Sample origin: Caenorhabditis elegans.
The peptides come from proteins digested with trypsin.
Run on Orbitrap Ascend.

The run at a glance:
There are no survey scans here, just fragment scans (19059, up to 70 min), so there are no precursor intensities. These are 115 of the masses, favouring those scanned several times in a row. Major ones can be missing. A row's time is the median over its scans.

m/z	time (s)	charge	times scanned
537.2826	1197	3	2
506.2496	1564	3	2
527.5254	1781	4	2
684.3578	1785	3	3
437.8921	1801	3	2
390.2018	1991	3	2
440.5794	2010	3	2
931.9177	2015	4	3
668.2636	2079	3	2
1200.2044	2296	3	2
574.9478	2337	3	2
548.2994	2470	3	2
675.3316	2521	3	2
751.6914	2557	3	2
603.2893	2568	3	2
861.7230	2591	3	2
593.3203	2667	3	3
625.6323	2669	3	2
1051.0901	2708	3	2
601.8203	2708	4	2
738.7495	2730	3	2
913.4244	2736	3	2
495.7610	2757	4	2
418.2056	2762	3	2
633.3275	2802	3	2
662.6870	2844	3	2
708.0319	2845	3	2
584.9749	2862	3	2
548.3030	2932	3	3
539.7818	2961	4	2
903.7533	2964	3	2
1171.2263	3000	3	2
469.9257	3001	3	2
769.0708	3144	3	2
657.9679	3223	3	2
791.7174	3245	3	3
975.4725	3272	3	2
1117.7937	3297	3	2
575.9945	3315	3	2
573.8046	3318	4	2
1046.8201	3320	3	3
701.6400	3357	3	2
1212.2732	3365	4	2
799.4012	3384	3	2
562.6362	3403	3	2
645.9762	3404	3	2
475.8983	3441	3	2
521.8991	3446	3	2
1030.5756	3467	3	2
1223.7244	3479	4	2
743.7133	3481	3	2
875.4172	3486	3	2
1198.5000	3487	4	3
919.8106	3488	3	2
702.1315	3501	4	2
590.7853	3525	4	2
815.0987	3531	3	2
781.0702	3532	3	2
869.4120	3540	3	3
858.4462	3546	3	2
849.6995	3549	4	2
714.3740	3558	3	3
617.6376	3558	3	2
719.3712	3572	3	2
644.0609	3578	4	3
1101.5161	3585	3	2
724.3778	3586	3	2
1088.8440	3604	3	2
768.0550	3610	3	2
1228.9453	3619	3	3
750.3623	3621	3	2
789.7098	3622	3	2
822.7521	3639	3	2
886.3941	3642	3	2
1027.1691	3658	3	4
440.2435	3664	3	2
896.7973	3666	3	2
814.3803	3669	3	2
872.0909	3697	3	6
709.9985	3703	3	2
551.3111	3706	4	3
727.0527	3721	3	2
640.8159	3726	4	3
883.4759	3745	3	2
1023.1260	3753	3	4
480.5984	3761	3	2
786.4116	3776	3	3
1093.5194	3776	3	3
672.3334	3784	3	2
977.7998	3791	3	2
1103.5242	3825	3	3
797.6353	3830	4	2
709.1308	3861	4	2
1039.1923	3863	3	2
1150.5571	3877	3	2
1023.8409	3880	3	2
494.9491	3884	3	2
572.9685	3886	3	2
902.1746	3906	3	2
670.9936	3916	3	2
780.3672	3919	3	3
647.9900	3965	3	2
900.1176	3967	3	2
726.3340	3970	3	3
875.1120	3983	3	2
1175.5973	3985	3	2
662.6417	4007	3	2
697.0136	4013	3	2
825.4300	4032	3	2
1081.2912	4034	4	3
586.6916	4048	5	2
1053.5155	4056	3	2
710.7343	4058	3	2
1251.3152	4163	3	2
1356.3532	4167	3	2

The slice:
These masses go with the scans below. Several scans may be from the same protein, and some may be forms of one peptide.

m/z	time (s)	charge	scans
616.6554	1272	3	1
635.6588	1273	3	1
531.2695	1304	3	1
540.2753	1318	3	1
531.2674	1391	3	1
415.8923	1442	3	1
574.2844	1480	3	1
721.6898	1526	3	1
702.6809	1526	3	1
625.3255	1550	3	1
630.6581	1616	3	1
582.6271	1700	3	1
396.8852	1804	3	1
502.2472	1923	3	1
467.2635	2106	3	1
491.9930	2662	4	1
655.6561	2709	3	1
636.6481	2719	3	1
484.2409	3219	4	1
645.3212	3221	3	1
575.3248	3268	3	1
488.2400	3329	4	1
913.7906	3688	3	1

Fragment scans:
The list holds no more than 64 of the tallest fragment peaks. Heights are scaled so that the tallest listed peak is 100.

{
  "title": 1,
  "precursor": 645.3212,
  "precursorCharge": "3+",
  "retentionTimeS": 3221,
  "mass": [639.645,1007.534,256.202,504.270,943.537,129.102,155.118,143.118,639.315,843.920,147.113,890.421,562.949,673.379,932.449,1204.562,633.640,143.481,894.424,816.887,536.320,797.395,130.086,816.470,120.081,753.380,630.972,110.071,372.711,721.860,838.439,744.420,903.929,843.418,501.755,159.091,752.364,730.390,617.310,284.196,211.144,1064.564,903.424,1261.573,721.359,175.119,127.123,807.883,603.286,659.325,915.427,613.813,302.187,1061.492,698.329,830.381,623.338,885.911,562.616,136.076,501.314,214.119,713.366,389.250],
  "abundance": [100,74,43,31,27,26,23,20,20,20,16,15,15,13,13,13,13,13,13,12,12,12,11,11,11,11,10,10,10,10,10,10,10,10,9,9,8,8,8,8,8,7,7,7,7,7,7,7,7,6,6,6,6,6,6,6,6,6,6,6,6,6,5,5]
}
Peak labels: 147.113: y1 | 389.250: y3 | 536.320: y4 | 673.379: y5 | 744.420: y6 | 372.711: y6 2+ | 501.755: y8 2+ | 1204.562: y10 | 659.325: y11 2+ | 752.364: y12 2+ | 816.887: y13 2+ | 890.421: y14 2+ | 155.118: b1 | 302.187: b2 | 617.310: b4 | 730.390: b5 | 932.449: b7 | 1061.492: b8 | 1261.573: b10 | 830.381: b13 2+ | 894.424: b14 2+ | 129.102: y1-H2O | 130.086: y1-NH3 | 807.883: y13-H2O 2+ | 713.366: b5-NH3 | 915.427: b7-NH3 | 885.911: b14-NH3 2+ | 127.123: a1 | 639.315: p-H2O 3+ | 639.645: p-NH3 3+ | 110.071: Imm-H | 120.081: Imm-F | 159.091: Imm-W
Possible identities:
1. [Delta:H(2)C(2)]-KFEWLSDEEAHFNKK 90%
From: Mitotic chromosome and X-chromosome-associated protein mix-1 (mix-1, Q09591)

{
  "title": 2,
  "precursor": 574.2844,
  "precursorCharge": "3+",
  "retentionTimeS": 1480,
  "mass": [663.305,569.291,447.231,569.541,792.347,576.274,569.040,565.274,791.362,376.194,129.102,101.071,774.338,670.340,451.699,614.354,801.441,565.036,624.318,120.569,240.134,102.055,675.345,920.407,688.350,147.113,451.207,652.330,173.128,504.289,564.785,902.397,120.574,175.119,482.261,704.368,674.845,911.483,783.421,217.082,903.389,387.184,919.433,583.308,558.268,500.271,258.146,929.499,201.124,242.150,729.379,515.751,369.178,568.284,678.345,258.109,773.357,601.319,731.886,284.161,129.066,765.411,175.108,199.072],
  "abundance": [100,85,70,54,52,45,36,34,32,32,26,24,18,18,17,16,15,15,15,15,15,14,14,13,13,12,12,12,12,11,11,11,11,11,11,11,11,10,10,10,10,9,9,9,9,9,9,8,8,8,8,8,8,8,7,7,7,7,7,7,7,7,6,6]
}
Peak labels: 175.119: y1 | 376.194: y3 | 447.231: y4 | 576.274: y5 | 663.305: y6 | 792.347: y7 | 920.407: y8 | 258.146: b2 | 387.184: b3 | 500.271: b4 | 601.319: b5 | 688.350: b6 | 801.441: b7 | 929.499: b8 | 558.268: y5-H2O | 774.338: y7-H2O | 902.397: y8-H2O | 903.389: y8-NH3 | 451.699: y8-H2O 2+ | 240.134: b2-H2O | 120.569: b2-H2O 2+ | 369.178: b3-H2O | 482.261: b4-H2O | 583.308: b5-H2O | 670.340: b6-H2O | 783.421: b7-H2O | 911.483: b8-H2O | 102.055: a1 | 568.284: p-H2O 3+ | 173.128: internal-SL-CO | 199.072: internal-Q[Deamidated]S-H2O | 201.124: internal-SL | 217.082: internal-Q[Deamidated]S | 242.150: internal-LQ | 258.109: internal-QQ[Deamidated] | 101.071: Imm-Q
Possible identities:
1. EKELTSLQQ[Deamidated]SEASNR 85%
2. EKELTSLQQSEASNR selected as M+1 10%
Either deamidation, or the instrument picked a heavier isotope.
From: Mitotic chromosome and X-chromosome-associated protein mix-1 (mix-1, Q09591)

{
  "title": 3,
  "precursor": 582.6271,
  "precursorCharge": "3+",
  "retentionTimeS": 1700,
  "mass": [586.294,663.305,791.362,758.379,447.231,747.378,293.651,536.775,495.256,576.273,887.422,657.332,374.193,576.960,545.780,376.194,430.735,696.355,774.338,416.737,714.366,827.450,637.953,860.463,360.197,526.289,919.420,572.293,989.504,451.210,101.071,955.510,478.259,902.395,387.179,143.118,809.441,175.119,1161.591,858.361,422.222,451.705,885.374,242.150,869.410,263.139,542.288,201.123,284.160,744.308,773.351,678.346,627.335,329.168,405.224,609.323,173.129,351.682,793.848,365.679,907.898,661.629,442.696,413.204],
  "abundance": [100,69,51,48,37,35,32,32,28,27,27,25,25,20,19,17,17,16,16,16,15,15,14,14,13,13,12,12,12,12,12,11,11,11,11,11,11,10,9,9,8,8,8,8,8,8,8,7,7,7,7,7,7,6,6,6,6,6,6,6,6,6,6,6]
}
Relative to scan 2, this peptide measures about 25.03 Da heavier. The peaks in common include scan 2's y1, y3, y4, y5 and y6.
Peak labels: 175.119: y1 | 376.194: y3 | 447.231: y4 | 576.273: y5 | 663.305: y6 | 791.362: y7 | 919.420: y8 | 284.160: b2 | 413.204: b3 | 526.289: b4 | 627.335: b5 | 714.366: b6 | 827.450: b7 | 955.510: b8 | 478.259: b8 2+ | 542.288: b9 2+ | 773.351: y7-H2O | 774.338: y7-NH3 | 387.179: y7-H2O 2+ | 902.395: y8-NH3 | 451.210: y8-H2O 2+ | 451.705: y8-NH3 2+ | 609.323: b5-H2O | 696.355: b6-H2O | 809.441: b7-H2O | 405.224: b7-H2O 2+ | 173.129: internal-SL-CO | 201.123: internal-SL | 242.150: internal-LQ | 101.071: Imm-Q
Possible identities:
1. [Delta:H(2)C(2)]-EKELTSLQQSEASNR 80%
From: Mitotic chromosome and X-chromosome-associated protein mix-1 (mix-1, Q09591), if the peptide is right

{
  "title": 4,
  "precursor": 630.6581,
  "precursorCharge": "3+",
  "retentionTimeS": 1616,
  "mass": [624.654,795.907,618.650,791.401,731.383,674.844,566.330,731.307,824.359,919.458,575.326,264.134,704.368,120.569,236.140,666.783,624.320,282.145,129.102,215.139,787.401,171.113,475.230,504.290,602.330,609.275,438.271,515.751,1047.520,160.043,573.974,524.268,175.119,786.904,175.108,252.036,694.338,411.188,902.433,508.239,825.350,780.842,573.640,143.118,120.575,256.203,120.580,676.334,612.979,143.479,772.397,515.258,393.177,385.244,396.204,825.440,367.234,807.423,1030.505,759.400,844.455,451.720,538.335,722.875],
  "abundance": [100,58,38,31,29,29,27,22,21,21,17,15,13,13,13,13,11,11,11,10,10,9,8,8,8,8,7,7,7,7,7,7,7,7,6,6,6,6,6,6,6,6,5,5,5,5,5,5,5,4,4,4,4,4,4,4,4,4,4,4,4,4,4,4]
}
Peak labels: 504.290: y4 | 575.326: y5 | 704.368: y6 | 791.401: y7 | 396.204: y7 2+ | 919.458: y8 | 1047.520: y9 | 524.268: y9 2+ | 624.320: y11 2+ | 674.844: y12 2+ | 731.383: y13 2+ | 795.907: y14 2+ | 573.640: y15 3+ | 129.102: y1-H2O | 902.433: y8-NH3 | 451.720: y8-NH3 2+ | 515.258: y9-H2O 2+ | 515.751: y9-NH3 2+ | 722.875: y13-NH3 2+ | 786.904: y14-H2O 2+ | 787.401: y14-NH3 2+ | 282.145: b2-H2O | 411.188: b3-H2O | 825.440: b7-H2O | 624.654: p-H2O 3+ | 215.139: internal-LT | 573.974: y15 3+ M+1
Possible identities:
1. [Acetyl]-EKELTSLQQSEASNRK 45%
2. EK[Acetyl]ELTSLQQSEASNRK 35%
The fragments leave the site open.
From: Mitotic chromosome and X-chromosome-associated protein mix-1 (mix-1, Q09591)

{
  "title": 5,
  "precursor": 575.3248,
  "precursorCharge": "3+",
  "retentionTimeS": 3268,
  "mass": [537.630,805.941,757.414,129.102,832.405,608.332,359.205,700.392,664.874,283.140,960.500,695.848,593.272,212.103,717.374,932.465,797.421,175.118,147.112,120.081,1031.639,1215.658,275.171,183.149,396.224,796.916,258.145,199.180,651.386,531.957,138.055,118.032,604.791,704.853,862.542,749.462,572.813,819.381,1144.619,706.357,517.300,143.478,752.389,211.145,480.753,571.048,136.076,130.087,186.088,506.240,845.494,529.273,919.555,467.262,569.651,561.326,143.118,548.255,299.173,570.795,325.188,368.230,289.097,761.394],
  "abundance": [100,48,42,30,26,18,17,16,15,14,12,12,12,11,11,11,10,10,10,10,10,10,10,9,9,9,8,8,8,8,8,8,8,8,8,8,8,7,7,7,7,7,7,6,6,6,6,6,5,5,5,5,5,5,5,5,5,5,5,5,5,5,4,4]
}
Peak labels: 147.112: y1 | 275.171: y2 | 517.300: y4 | 717.374: y6 | 832.405: y7 | 960.500: y8 | 480.753: y8 2+ | 1144.619: y10 | 572.813: y10 2+ | 1215.658: y11 | 608.332: y11 2+ | 664.874: y12 2+ | 700.392: y13 2+ | 467.262: y13 3+ | 757.414: y14 2+ | 805.941: y15 2+ | 537.630: y15 3+ | 211.145: b2 | 325.188: b3 | 396.224: b4 | 651.386: b7 | 129.102: y1-H2O | 130.087: y1-NH3 | 258.145: y2-NH3 | 797.421: y15-NH3 2+ | 183.149: a2 | 368.230: a4 | 569.651: p-NH3 3+ | 186.088: internal-NA | 212.103: internal-PN | 283.140: internal-PNA | 299.173: internal-NAI
Possible identities:
1. LPNAIAALKDAELEQK 99%
From: Mitotic chromosome and X-chromosome-associated protein mix-1 (mix-1, Q09591)

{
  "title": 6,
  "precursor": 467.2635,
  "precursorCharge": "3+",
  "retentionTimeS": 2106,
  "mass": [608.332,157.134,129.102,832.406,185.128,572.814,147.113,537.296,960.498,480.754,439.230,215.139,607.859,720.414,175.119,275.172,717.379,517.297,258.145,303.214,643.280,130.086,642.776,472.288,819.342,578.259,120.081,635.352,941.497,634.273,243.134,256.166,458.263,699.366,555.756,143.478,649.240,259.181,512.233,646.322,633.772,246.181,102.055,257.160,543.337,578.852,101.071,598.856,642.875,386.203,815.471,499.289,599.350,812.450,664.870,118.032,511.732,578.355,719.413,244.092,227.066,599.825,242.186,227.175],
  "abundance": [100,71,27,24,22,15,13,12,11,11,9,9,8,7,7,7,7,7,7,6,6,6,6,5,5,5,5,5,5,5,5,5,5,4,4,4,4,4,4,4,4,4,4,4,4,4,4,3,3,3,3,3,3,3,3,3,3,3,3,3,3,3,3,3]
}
Compared with scan 5, this peptide measures about 324.18 Da lighter. Recurring here: scan 5's y4, y6, y7, y8, y8 2+, y10 2+, y11 2+ and y12 2+.
Peak labels: 147.113: y1 | 275.172: y2 | 517.297: y4 | 717.379: y6 | 832.406: y7 | 960.498: y8 | 480.754: y8 2+ | 537.296: y9 2+ | 572.814: y10 2+ | 608.332: y11 2+ | 664.870: y12 2+ | 185.128: b2 | 256.166: b3 | 129.102: y1-H2O | 130.086: y1-NH3 | 257.160: y2-H2O | 258.145: y2-NH3 | 386.203: y3-H2O | 499.289: y4-H2O | 699.366: y6-H2O | 599.825: y11-NH3 2+ | 157.134: a2 | 215.139: internal-EL-CO | 242.186: internal-LK | 243.134: internal-EL | 101.071: Imm-Q | 102.055: Imm-E
Possible identities:
1. AIAALKDAELEQK 99%
From: Mitotic chromosome and X-chromosome-associated protein mix-1 (mix-1, Q09591)

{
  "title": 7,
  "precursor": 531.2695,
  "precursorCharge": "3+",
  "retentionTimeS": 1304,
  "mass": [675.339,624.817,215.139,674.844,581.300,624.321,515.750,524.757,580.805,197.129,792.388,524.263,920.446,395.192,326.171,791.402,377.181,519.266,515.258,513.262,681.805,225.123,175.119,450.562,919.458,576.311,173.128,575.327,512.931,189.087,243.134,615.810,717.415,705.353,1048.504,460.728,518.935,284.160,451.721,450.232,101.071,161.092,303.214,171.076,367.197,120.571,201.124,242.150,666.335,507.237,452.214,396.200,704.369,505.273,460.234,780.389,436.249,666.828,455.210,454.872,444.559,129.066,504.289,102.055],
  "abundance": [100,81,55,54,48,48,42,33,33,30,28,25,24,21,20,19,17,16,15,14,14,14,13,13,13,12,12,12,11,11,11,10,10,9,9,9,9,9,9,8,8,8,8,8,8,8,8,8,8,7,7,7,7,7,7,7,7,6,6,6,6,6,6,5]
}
Peak labels: 303.214: y2 | 504.289: y4 | 575.327: y5 | 704.369: y6 | 791.402: y7 | 396.200: y7 2+ | 920.446: y8 | 460.728: y8 2+ | 1048.504: y9 | 524.757: y9 2+ | 581.300: y10 2+ | 624.817: y11 2+ | 675.339: y12 2+ | 450.562: y12 3+ | 243.134: b2 | 451.721: y8-H2O 2+ | 452.214: y8-NH3 2+ | 515.750: y9-H2O 2+ | 615.810: y11-H2O 2+ | 666.335: y12-H2O 2+ | 666.828: y12-NH3 2+ | 225.123: b2-H2O | 326.171: b3-H2O | 102.055: a1 | 215.139: a2 | 161.092: internal-TS-CO | 171.076: internal-TS-H2O | 173.128: internal-SL-CO | 189.087: internal-TS | 201.124: internal-SL | 242.150: internal-LQ | 101.071: Imm-Q
Possible identities:
1. ELTSLQQ[Deamidated]SEASNRK 45%
2. ELTSLQ[Deamidated]QSEASNRK 35%
3. ELTSLQQSEASN[Deamidated]RK 15%
The fragments leave the site open.
From: Mitotic chromosome and X-chromosome-associated protein mix-1 (mix-1, Q09591)

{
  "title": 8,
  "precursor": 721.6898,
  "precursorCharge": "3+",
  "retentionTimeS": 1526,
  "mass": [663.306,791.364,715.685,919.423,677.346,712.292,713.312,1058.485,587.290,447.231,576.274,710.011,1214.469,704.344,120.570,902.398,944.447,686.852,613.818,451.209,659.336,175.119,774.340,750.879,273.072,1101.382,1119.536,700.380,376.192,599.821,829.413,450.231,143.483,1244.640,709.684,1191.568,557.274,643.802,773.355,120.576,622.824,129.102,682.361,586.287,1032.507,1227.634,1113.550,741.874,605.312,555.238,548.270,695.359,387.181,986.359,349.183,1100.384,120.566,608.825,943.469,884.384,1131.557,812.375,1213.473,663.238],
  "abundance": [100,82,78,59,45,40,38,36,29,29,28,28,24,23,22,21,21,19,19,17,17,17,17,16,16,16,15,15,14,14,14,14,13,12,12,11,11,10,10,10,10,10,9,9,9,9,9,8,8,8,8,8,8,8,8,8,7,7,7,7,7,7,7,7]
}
Peak labels: 175.119: y1 | 376.192: y3 | 447.231: y4 | 576.274: y5 | 663.306: y6 | 791.364: y7 | 919.423: y8 | 1032.507: y9 | 1119.536: y10 | 943.469: b7 | 1131.557: b9 | 1244.640: b10 | 622.824: b10 2+ | 686.852: b11 2+ | 750.879: b12 2+ | 773.355: y7-H2O | 774.340: y7-NH3 | 387.181: y7-H2O 2+ | 902.398: y8-NH3 | 451.209: y8-H2O 2+ | 555.238: b4-H2O | 812.375: b6-H2O | 1113.550: b9-H2O | 557.274: b9-H2O 2+ | 613.818: b10-H2O 2+ | 741.874: b12-H2O 2+ | 715.685: p-H2O 3+
Possible identities:
1. EEK[Carbamidomethyl]EKELTSLQQSEASNR 20%
2. EEKE[Carbamidomethyl]KELTSLQQSEASNR 20%
3. [Carbamidomethyl]-EEKEKELTSLQQSEASNR 10%
4. EE[Carbamidomethyl]KEKELTSLQQSEASNR 10%
The fragments leave the site open.
From: Mitotic chromosome and X-chromosome-associated protein mix-1 (mix-1, Q09591), if the peptide is right

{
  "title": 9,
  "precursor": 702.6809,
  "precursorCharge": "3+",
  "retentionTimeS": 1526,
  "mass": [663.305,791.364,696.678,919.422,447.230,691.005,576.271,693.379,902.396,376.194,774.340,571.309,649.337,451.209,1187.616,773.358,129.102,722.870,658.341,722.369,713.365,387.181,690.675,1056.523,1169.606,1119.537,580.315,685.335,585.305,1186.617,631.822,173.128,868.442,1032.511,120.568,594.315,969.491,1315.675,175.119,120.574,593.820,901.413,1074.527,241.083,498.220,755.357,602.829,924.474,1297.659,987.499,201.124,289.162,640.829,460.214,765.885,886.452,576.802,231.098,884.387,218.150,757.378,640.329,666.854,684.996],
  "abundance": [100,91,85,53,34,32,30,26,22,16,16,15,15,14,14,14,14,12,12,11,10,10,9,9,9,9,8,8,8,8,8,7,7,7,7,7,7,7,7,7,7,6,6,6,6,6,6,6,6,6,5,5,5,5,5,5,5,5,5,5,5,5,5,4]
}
Against scan 2, this peptide measures about 385.19 Da heavier. Recurring here: that scan's y1, y3, y4, y5 and y6.
Peak labels: 175.119: y1 | 289.162: y2 | 376.194: y3 | 447.230: y4 | 576.271: y5 | 663.305: y6 | 791.364: y7 | 919.422: y8 | 460.214: y8 2+ | 1032.511: y9 | 1119.537: y10 | 924.474: y16 2+ | 886.452: b7 | 987.499: b8 | 1074.527: b9 | 1187.616: b10 | 594.315: b10 2+ | 1315.675: b11 | 658.341: b11 2+ | 722.369: b12 2+ | 765.885: b13 2+ | 774.340: y7-NH3 | 901.413: y8-H2O | 902.396: y8-NH3 | 451.209: y8-H2O 2+ | 241.083: b2-H2O | 498.220: b4-H2O | 755.357: b6-H2O | 868.442: b7-H2O | 969.491: b8-H2O | 1056.523: b9-H2O | 1169.606: b10-H2O | 585.305: b10-H2O 2+ | 1297.659: b11-H2O | 649.337: b11-H2O 2+ | 713.365: b12-H2O 2+ | 757.378: b13-NH3 2+ | 231.098: a2 | 696.678: p-H2O 3+ | 173.128: internal-SL-CO | 201.124: internal-SL | 722.870: b12 2+ M+1
Possible identities:
1. EEKEKELTSLQQSEASNR 99%
From: Mitotic chromosome and X-chromosome-associated protein mix-1 (mix-1, Q09591)

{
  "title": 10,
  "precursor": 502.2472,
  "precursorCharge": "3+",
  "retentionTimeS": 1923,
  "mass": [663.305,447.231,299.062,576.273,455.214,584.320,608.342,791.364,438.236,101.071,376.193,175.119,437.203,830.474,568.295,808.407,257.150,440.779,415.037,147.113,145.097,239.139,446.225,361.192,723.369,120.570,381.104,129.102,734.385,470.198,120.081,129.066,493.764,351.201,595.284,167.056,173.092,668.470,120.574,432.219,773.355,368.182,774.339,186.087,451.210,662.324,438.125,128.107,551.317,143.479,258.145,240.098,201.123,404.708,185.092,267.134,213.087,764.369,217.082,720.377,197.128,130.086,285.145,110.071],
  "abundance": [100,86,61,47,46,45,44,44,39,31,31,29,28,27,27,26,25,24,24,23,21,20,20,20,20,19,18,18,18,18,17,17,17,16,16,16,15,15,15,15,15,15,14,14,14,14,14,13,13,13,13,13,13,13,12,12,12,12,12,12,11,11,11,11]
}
Relative to scan 9, the neutral mass is about 601.30 Da lighter. Recurring here: scan 9's y1, y3, y4, y5, y6 and y7. Shifted by that mass: that scan's b7 to 285.145 (b2 here).
Peak labels: 175.119: y1 | 376.193: y3 | 447.231: y4 | 576.273: y5 | 663.305: y6 | 791.364: y7 | 285.145: b2 | 773.355: y7-H2O | 774.339: y7-NH3 | 451.210: y8-H2O 2+ | 267.134: b2-H2O | 368.182: b3-H2O | 455.214: b4-H2O | 568.295: b5-H2O | 257.150: a2 | 101.071: Imm-Q
Possible identities:
1. [Acetyl]-ELTSLQQSEASNR 75%
From: Mitotic chromosome and X-chromosome-associated protein mix-1 (mix-1, Q09591), if the peptide is right

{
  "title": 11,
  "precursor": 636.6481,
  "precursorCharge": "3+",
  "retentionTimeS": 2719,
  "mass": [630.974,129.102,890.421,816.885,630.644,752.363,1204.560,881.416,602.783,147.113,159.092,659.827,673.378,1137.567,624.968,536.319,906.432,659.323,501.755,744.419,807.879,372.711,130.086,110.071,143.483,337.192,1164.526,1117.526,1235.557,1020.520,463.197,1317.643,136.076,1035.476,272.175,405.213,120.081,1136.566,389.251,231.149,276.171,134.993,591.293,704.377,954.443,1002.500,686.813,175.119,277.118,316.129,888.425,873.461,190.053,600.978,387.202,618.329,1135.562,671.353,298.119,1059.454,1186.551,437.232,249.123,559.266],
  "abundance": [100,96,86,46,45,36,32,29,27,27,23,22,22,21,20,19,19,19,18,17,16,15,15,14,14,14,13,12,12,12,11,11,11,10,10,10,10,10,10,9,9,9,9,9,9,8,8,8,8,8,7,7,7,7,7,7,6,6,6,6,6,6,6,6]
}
Compared with scan 1, this peptide measures about 26.02 Da lighter. The peaks in common include scan 1's y6, y6 2+, y8 2+, y10, y11 2+, y12 2+, y13 2+ and y14 2+. Shifted by that mass: scan 1's b2 to 276.171, b4 to 591.293, b5 to 704.377, b7 to 906.432, b8 to 1035.476.
Peak labels: 147.113: y1 | 389.251: y3 | 536.319: y4 | 673.378: y5 | 337.192: y5 2+ | 744.419: y6 | 372.711: y6 2+ | 873.461: y7 | 437.232: y7 2+ | 1002.500: y8 | 501.755: y8 2+ | 1117.526: y9 | 559.266: y9 2+ | 1204.560: y10 | 602.783: y10 2+ | 1317.643: y11 | 659.323: y11 2+ | 752.363: y12 2+ | 816.885: y13 2+ | 890.421: y14 2+ | 276.171: b2 | 405.213: b3 | 591.293: b4 | 704.377: b5 | 906.432: b7 | 1035.476: b8 | 1164.526: b9 | 1235.557: b10 | 686.813: b11 2+ | 881.416: b14 2+ | 129.102: y1-H2O | 130.086: y1-NH3 | 1186.551: y10-H2O | 807.879: y13-H2O 2+ | 387.202: b3-H2O | 888.425: b7-H2O | 630.644: p-H2O 3+ | 630.974: p-NH3 3+ | 249.123: internal-FE-CO | 277.118: internal-FE | 298.119: internal-EW-H2O | 316.129: internal-EW | 463.197: internal-FEW | 110.071: Imm-H | 120.081: Imm-F | 159.092: Imm-W | 659.827: y11 2+ M+1
Possible identities:
1. KFEWLSDEEAHFNKK 99%
From: Mitotic chromosome and X-chromosome-associated protein mix-1 (mix-1, Q09591)

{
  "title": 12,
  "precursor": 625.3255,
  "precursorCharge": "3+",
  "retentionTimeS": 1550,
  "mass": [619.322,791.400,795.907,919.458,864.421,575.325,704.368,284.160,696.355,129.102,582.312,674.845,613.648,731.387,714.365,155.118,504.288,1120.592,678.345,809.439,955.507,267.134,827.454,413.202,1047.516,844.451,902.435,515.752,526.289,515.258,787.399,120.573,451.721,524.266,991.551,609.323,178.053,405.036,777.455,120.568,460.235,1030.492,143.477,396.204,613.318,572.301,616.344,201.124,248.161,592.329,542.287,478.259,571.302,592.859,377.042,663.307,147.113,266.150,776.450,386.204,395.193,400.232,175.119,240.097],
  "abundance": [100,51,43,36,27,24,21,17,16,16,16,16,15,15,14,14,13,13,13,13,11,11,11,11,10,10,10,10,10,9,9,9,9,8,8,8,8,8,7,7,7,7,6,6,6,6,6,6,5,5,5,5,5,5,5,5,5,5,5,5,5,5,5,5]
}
Peak labels: 147.113: y1 | 504.288: y4 | 575.325: y5 | 704.368: y6 | 791.400: y7 | 396.204: y7 2+ | 919.458: y8 | 460.235: y8 2+ | 1047.516: y9 | 524.266: y9 2+ | 674.845: y12 2+ | 731.387: y13 2+ | 795.907: y14 2+ | 284.160: b2 | 413.202: b3 | 526.289: b4 | 714.365: b6 | 827.454: b7 | 955.507: b8 | 478.259: b8 2+ | 542.287: b9 2+ | 129.102: y1-H2O | 400.232: y3-NH3 | 902.435: y8-NH3 | 451.721: y8-NH3 2+ | 1030.492: y9-NH3 | 515.258: y9-H2O 2+ | 515.752: y9-NH3 2+ | 787.399: y14-NH3 2+ | 266.150: b2-H2O | 267.134: b2-NH3 | 395.193: b3-H2O | 609.323: b5-H2O | 696.355: b6-H2O | 809.439: b7-H2O | 619.322: p-H2O 3+ | 201.124: internal-SL
Possible identities:
1. [Delta:H(2)C(2)]-EKELTSLQQSEASNRK 90%
From: Mitotic chromosome and X-chromosome-associated protein mix-1 (mix-1, Q09591)

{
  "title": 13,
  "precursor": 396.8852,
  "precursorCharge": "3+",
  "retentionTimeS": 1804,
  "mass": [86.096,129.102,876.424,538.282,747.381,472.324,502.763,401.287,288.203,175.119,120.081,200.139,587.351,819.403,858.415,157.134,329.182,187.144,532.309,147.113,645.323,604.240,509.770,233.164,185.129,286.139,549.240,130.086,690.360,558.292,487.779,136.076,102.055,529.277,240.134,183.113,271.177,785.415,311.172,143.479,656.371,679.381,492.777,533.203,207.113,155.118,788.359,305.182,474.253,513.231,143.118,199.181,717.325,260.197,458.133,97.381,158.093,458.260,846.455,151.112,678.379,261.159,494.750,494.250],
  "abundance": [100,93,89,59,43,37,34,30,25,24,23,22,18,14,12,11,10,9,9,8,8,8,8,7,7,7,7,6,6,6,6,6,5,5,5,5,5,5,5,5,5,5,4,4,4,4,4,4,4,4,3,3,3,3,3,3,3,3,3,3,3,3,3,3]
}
Peak labels: 175.119: y1 | 288.203: y2 | 401.287: y3 | 472.324: y4 | 587.351: y5 | 747.381: y6 | 876.424: y7 | 502.763: y8 2+ | 538.282: y9 2+ | 185.129: b2 | 717.325: b6 | 788.359: b7 | 158.093: y1-NH3 | 271.177: y2-NH3 | 858.415: y7-H2O | 494.250: y8-NH3 2+ | 529.277: y9-H2O 2+ | 157.134: a2 | 200.139: internal-AK | 311.172: internal-AKE-H2O | 329.182: internal-AKE | 533.203: internal-KEC[Carbamidomethyl]D | 86.096: Imm-L/I | 102.055: Imm-E | 494.750: y8-NH3 2+ M+1
Possible identities:
1. IAKEC[Carbamidomethyl]DALIR 99%
From: Mitotic chromosome and X-chromosome-associated protein mix-1 (mix-1, Q09591)

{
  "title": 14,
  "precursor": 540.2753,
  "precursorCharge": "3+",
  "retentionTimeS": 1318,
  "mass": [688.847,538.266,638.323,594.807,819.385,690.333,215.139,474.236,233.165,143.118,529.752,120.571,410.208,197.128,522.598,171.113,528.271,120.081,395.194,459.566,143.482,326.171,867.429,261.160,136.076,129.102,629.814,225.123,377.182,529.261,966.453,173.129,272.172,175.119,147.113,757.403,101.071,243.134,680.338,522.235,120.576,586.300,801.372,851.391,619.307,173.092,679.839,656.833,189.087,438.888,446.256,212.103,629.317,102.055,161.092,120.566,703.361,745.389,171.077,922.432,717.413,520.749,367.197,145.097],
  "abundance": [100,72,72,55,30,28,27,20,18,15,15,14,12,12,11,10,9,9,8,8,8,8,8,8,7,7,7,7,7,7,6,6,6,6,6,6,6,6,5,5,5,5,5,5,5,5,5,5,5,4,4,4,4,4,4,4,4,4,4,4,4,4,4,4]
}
Peak labels: 147.113: y1 | 819.385: y7 | 410.208: y7 2+ | 474.236: y8 2+ | 538.266: y9 2+ | 594.807: y10 2+ | 638.323: y11 2+ | 688.847: y12 2+ | 459.566: y12 3+ | 745.389: y13 2+ | 243.134: b2 | 129.102: y1-H2O | 586.300: y5-NH3 | 801.372: y7-H2O | 529.261: y9-H2O 2+ | 529.752: y9-NH3 2+ | 629.317: y11-H2O 2+ | 629.814: y11-NH3 2+ | 679.839: y12-H2O 2+ | 680.338: y12-NH3 2+ | 225.123: b2-H2O | 326.171: b3-H2O | 102.055: a1 | 215.139: a2 | 161.092: internal-TS-CO | 171.077: internal-TS-H2O | 189.087: internal-TS | 101.071: Imm-Q
Possible identities:
1. ELTSLQQSEAS[Formyl]NRK 70%
2. ELTSLQQS[Formyl]EASNRK 15%
The fragments leave the site open.
From: Mitotic chromosome and X-chromosome-associated protein mix-1 (mix-1, Q09591)

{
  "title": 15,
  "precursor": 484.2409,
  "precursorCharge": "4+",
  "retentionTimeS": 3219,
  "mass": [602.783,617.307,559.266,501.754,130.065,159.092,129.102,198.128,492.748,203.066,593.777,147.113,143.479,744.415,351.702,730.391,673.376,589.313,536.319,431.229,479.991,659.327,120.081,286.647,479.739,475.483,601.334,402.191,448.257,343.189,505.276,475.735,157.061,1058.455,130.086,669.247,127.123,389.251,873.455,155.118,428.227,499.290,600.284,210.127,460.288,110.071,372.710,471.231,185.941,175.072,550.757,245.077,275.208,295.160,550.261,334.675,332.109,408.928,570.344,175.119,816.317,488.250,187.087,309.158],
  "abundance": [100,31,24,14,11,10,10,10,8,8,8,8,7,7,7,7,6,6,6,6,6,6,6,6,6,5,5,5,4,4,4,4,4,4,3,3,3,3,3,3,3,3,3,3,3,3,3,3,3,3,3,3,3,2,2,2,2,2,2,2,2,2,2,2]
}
The same neutral mass as scan 1, in a different charge state and at about the same time. Recurring here: that scan's y1, y3, y4, y5, y6, y6 2+, y8 2+ and y11 2+.
Peak labels: 147.113: y1 | 275.208: y2 | 389.251: y3 | 536.319: y4 | 673.376: y5 | 744.415: y6 | 372.710: y6 2+ | 873.455: y7 | 501.754: y8 2+ | 559.266: y9 2+ | 602.783: y10 2+ | 402.191: y10 3+ | 659.327: y11 2+ | 155.118: b1 | 431.229: b3 | 617.307: b4 | 309.158: b4 2+ | 730.391: b5 | 129.102: y1-H2O | 130.086: y1-NH3 | 428.227: y7-H2O 2+ | 492.748: y8-H2O 2+ | 550.261: y9-H2O 2+ | 550.757: y9-NH3 2+ | 593.777: y10-H2O 2+ | 600.284: b4-NH3 | 127.123: a1 | 589.313: a4 | 479.739: p-H2O 4+ | 175.072: internal-SD-CO | 203.066: internal-SD | 245.077: internal-DE | 332.109: internal-SDE | 110.071: Imm-H | 120.081: Imm-F | 159.092: Imm-W | 479.991: p-H2O 4+ M+1
Possible identities:
1. [Delta:H(2)C(2)]-KFEWLSDEEAHFNKK 90%
From: Mitotic chromosome and X-chromosome-associated protein mix-1 (mix-1, Q09591)

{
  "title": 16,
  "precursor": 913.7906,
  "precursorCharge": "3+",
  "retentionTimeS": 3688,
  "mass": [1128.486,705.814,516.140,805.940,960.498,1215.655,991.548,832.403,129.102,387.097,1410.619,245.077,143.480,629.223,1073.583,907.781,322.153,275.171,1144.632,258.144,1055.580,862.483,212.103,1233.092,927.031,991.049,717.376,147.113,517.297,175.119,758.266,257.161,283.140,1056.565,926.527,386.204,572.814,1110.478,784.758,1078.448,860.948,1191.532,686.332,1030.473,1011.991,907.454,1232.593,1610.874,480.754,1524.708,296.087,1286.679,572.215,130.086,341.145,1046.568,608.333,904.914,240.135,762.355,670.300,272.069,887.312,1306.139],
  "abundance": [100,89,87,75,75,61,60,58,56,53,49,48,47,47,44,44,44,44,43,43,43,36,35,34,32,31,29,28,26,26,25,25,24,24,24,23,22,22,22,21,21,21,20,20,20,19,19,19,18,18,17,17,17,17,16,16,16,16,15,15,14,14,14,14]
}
Peak labels: none made
Possible identities: no reliable match

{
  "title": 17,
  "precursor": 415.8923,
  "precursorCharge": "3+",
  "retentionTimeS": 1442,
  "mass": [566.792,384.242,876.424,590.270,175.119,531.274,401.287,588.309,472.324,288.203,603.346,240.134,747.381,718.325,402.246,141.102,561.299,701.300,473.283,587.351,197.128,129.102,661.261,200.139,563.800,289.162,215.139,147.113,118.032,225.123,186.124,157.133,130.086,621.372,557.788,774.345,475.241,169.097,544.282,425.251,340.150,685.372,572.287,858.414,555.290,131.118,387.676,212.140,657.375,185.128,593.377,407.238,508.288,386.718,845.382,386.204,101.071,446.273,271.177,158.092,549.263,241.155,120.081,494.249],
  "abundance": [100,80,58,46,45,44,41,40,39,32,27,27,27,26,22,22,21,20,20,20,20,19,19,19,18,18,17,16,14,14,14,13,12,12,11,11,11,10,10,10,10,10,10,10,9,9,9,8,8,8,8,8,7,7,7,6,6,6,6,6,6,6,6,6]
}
Relative to scan 13, the neutral mass is about 57.02 Da heavier. The peaks in common include that scan's b2, y1, y2, y3, y4, y5, y6 and y7. Shifted by that mass, divided by the ion's charge: that scan's b6 to 774.345, b7 to 845.382, y8 2+ to 531.274, y9 2+ to 566.792.
Peak labels: 175.119: y1 | 288.203: y2 | 401.287: y3 | 472.324: y4 | 587.351: y5 | 747.381: y6 | 876.424: y7 | 531.274: y8 2+ | 566.792: y9 2+ | 185.128: b2 | 774.345: b6 | 387.676: b6 2+ | 845.382: b7 | 158.092: y1-NH3 | 271.177: y2-NH3 | 858.414: y7-H2O | 557.788: y9-H2O 2+ | 157.133: a2 | 386.204: internal-AK[Carbamidomethyl]E
Possible identities:
1. IAK[Carbamidomethyl]EC[Carbamidomethyl]DALIR 75%
From: Mitotic chromosome and X-chromosome-associated protein mix-1 (mix-1, Q09591), if the peptide is right

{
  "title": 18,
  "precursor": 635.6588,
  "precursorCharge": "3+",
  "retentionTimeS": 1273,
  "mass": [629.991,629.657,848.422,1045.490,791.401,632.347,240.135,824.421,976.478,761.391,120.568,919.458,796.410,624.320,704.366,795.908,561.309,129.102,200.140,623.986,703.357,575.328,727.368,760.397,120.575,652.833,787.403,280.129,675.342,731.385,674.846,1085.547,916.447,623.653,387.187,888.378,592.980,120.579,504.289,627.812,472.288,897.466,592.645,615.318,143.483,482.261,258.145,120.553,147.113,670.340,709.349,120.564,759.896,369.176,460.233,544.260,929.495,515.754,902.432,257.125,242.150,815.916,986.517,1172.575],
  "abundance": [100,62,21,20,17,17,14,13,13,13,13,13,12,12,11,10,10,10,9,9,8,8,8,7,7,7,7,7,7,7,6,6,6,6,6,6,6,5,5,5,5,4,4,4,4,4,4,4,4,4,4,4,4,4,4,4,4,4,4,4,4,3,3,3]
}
Peak labels: none made
Possible identities: no reliable match

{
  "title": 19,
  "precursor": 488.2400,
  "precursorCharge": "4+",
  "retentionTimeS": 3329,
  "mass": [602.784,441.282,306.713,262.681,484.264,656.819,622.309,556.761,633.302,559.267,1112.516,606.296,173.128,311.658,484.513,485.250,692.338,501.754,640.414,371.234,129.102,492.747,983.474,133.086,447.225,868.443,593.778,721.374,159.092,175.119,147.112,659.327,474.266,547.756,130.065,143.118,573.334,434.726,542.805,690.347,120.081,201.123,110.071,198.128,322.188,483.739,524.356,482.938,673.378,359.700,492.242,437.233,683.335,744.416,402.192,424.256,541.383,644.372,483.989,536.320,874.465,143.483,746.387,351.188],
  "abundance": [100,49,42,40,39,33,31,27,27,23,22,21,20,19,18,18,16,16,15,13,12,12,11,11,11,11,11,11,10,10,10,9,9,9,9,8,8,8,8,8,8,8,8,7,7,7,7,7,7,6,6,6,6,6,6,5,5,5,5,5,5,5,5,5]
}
Peak labels: 147.112: y1 | 536.320: y4 | 673.378: y5 | 744.416: y6 | 437.233: y7 2+ | 501.754: y8 2+ | 559.267: y9 2+ | 602.784: y10 2+ | 402.192: y10 3+ | 659.327: y11 2+ | 447.225: b3 | 633.302: b4 | 746.387: b5 | 129.102: y1-H2O | 492.747: y8-H2O 2+ | 593.778: y10-H2O 2+ | 143.118: a1 | 483.739: p-H2O 4+ | 483.989: p-NH3 4+ | 110.071: Imm-H | 120.081: Imm-F | 159.092: Imm-W
Possible identities:
1. [Acetyl]-KFEWLSDEEAHFNKK 40%
2. K[Acetyl]FEWLSDEEAHFNKK 35%
The fragments leave the site open.
From: Mitotic chromosome and X-chromosome-associated protein mix-1 (mix-1, Q09591), if the peptide is right

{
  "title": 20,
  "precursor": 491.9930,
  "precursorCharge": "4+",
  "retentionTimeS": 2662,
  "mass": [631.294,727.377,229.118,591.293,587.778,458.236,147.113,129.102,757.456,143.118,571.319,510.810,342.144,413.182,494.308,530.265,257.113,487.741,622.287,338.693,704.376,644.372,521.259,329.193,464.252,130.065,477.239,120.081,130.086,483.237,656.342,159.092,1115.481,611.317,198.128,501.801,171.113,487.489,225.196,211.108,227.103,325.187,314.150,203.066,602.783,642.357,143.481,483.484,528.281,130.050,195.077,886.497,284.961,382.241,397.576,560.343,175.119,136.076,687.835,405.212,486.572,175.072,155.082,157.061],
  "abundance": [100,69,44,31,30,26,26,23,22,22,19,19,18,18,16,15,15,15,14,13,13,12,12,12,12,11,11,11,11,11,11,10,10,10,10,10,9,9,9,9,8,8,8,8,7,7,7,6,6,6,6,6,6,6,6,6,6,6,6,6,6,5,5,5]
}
Peak labels: 147.113: y1 | 530.265: y8 2+ | 587.778: y9 2+ | 631.294: y10 2+ | 687.835: y11 2+ | 405.212: b3 | 591.293: b4 | 704.376: b5 | 129.102: y1-H2O | 130.086: y1-NH3 | 521.259: y8-H2O 2+ | 622.287: y10-H2O 2+ | 487.489: p-H2O 4+ | 487.741: p-NH3 4+ | 120.081: Imm-F | 159.092: Imm-W
Possible identities:
1. KFEWLSDEEAH[Carbamidomethyl]FNKK 15%
2. KFEWLSDEEAHFNK[Carbamidomethyl]K 15%
3. KFEWLSDEE[Carbamidomethyl]AHFNKK 5%
4. KFEWLSDE[Carbamidomethyl]EAHFNKK 5%
The fragments leave the site open.
From: Mitotic chromosome and X-chromosome-associated protein mix-1 (mix-1, Q09591), if the peptide is right

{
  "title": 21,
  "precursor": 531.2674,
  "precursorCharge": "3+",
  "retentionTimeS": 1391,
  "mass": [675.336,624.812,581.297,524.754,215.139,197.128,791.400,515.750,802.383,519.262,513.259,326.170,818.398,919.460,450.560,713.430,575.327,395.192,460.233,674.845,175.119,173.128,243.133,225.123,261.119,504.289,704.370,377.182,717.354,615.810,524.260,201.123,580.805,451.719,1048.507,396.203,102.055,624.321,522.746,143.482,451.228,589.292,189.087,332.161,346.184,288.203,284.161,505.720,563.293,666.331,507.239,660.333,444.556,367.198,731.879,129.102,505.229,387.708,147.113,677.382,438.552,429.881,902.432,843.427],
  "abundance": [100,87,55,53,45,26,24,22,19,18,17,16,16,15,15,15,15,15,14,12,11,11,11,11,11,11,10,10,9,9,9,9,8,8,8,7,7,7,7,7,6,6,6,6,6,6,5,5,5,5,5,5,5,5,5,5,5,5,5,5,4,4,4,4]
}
Against scan 12, this peptide measures about 282.17 Da lighter. Shared peaks include scan 12's y1, y4, y5, y6, y7, y7 2+, y8 and y8 2+.
Peak labels: 147.113: y1 | 504.289: y4 | 575.327: y5 | 704.370: y6 | 791.400: y7 | 396.203: y7 2+ | 919.460: y8 | 460.233: y8 2+ | 1048.507: y9 | 524.754: y9 2+ | 581.297: y10 2+ | 624.812: y11 2+ | 675.336: y12 2+ | 450.560: y12 3+ | 731.879: y13 2+ | 243.133: b2 | 129.102: y1-H2O | 902.432: y8-NH3 | 451.228: y8-H2O 2+ | 451.719: y8-NH3 2+ | 515.750: y9-H2O 2+ | 615.810: y11-H2O 2+ | 666.331: y12-H2O 2+ | 225.123: b2-H2O | 326.170: b3-H2O | 102.055: a1 | 215.139: a2 | 173.128: internal-SL-CO | 189.087: internal-TS | 201.123: internal-SL
Possible identities:
1. ELTSLQ[Deamidated]QSEASNRK 99%
From: Mitotic chromosome and X-chromosome-associated protein mix-1 (mix-1, Q09591)

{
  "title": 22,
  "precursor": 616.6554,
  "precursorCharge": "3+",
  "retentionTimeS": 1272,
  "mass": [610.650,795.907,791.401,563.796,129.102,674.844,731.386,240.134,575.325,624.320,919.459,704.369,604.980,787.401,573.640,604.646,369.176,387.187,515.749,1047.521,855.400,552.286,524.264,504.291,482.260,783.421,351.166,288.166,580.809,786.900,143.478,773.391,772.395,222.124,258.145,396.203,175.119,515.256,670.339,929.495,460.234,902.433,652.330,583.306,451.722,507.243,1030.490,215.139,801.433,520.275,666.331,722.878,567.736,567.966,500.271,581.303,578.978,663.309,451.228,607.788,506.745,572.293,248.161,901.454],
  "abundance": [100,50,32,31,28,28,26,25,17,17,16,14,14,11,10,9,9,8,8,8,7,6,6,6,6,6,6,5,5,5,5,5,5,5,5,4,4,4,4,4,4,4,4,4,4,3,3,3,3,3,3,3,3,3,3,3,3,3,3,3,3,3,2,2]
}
Relative to scan 12, the neutral mass is about 26.01 Da lighter. Recurring here: scan 12's y7 2+, y8, y8 2+, y9, y9 2+, y12 2+, y13 2+ and y14 2+. Moved by the same mass: scan 12's b2 to 258.145, b3 to 387.187, b4 to 500.271, b7 to 801.433, b8 to 929.495.
Peak labels: 504.291: y4 | 575.325: y5 | 288.166: y5 2+ | 704.369: y6 | 791.401: y7 | 396.203: y7 2+ | 919.459: y8 | 460.234: y8 2+ | 1047.521: y9 | 524.264: y9 2+ | 580.809: y10 2+ | 624.320: y11 2+ | 674.844: y12 2+ | 731.386: y13 2+ | 795.907: y14 2+ | 573.640: y15 3+ | 258.145: b2 | 387.187: b3 | 500.271: b4 | 801.433: b7 | 929.495: b8 | 129.102: y1-H2O | 773.391: y7-H2O | 901.454: y8-H2O | 902.433: y8-NH3 | 451.228: y8-H2O 2+ | 451.722: y8-NH3 2+ | 1030.490: y9-NH3 | 515.256: y9-H2O 2+ | 515.749: y9-NH3 2+ | 572.293: y10-NH3 2+ | 666.331: y12-NH3 2+ | 722.878: y13-NH3 2+ | 786.900: y14-H2O 2+ | 787.401: y14-NH3 2+ | 240.134: b2-H2O | 369.176: b3-H2O | 482.260: b4-H2O | 583.306: b5-H2O | 670.339: b6-H2O | 783.421: b7-H2O | 520.275: b9-H2O 2+ | 563.796: b10-H2O 2+ | 610.650: p-H2O 3+ | 215.139: internal-LT
Possible identities:
1. EKELTSLQQSEASNRK 99%
From: Mitotic chromosome and X-chromosome-associated protein mix-1 (mix-1, Q09591)

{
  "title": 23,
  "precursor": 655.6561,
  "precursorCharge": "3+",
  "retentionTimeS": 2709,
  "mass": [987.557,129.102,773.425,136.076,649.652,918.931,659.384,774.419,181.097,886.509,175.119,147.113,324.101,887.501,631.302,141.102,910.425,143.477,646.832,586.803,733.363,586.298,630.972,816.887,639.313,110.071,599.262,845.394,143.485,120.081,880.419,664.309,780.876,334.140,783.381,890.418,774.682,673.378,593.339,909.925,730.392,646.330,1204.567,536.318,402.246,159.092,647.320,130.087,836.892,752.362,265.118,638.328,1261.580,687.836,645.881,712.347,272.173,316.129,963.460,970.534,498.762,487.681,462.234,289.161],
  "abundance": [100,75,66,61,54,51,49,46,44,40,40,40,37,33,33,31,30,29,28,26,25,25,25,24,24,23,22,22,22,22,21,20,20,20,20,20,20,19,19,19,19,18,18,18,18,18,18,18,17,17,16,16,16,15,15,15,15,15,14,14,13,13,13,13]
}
Peak labels: 147.113: y1 | 536.318: y4 | 673.378: y5 | 1261.580: y10 | 687.836: y11 2+ | 780.876: y12 2+ | 845.394: y13 2+ | 918.931: y14 2+ | 963.460: b7 | 909.925: b14 2+ | 129.102: y1-H2O | 130.087: y1-NH3 | 910.425: y14-NH3 2+ | 649.652: p-H2O 3+ | 110.071: Imm-H | 120.081: Imm-F | 159.092: Imm-W
Possible identities:
1. KFEWLSD[Carbamidomethyl]EEAHFNKK 50%
From: Mitotic chromosome and X-chromosome-associated protein mix-1 (mix-1, Q09591), if the peptide is right

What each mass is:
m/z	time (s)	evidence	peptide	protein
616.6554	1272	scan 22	EKELTSLQQSEASNRK	mix-1
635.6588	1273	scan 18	unknown	-
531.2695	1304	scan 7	ELTSLQQ[Deamidated]SEASNRK (site uncertain)	mix-1
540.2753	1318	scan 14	ELTSLQQSEAS[Formyl]NRK (site uncertain)	mix-1
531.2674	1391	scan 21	ELTSLQ[Deamidated]QSEASNRK	mix-1
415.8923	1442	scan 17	IAK[Carbamidomethyl]EC[Carbamidomethyl]DALIR (uncertain)	mix-1, if the peptide is right
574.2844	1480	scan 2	EKELTSLQQ[Deamidated]SEASNR	mix-1
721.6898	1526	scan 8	EEK[Carbamidomethyl]EKELTSLQQSEASNR (only a guess)	mix-1, if the peptide is right
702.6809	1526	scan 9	EEKEKELTSLQQSEASNR	mix-1
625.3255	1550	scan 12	[Delta:H(2)C(2)]-EKELTSLQQSEASNRK	mix-1
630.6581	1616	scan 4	[Acetyl]-EKELTSLQQSEASNRK (site uncertain)	mix-1
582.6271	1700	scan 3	[Delta:H(2)C(2)]-EKELTSLQQSEASNR (uncertain)	mix-1, if the peptide is right
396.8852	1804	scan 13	IAKEC[Carbamidomethyl]DALIR	mix-1
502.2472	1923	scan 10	[Acetyl]-ELTSLQQSEASNR (uncertain)	mix-1, if the peptide is right
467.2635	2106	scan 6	AIAALKDAELEQK	mix-1
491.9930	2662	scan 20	KFEWLSDEEAH[Carbamidomethyl]FNKK (only a guess)	mix-1, if the peptide is right
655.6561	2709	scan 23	KFEWLSD[Carbamidomethyl]EEAHFNKK (only a guess)	mix-1, if the peptide is right
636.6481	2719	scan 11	KFEWLSDEEAHFNKK	mix-1
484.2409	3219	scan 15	[Delta:H(2)C(2)]-KFEWLSDEEAHFNKK	mix-1
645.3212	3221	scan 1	[Delta:H(2)C(2)]-KFEWLSDEEAHFNKK	mix-1
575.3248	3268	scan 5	LPNAIAALKDAELEQK	mix-1
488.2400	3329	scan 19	[Acetyl]-KFEWLSDEEAHFNKK (only a guess)	mix-1, if the peptide is right
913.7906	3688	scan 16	unknown	-

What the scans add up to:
- Scans 1, 2, 4, 5, 6, 7, 9, 11, 12, 13, 14, 15, 21 and 22: 8 peptides of Mitotic chromosome and X-chromosome-associated protein mix-1 (mix-1, Q09591). These scans cover residues 869-884, 907-916, 926-944 and 952-966 of its 1244 residues. Scans 3, 8, 10, 17, 19, 20 and 23 may belong here too.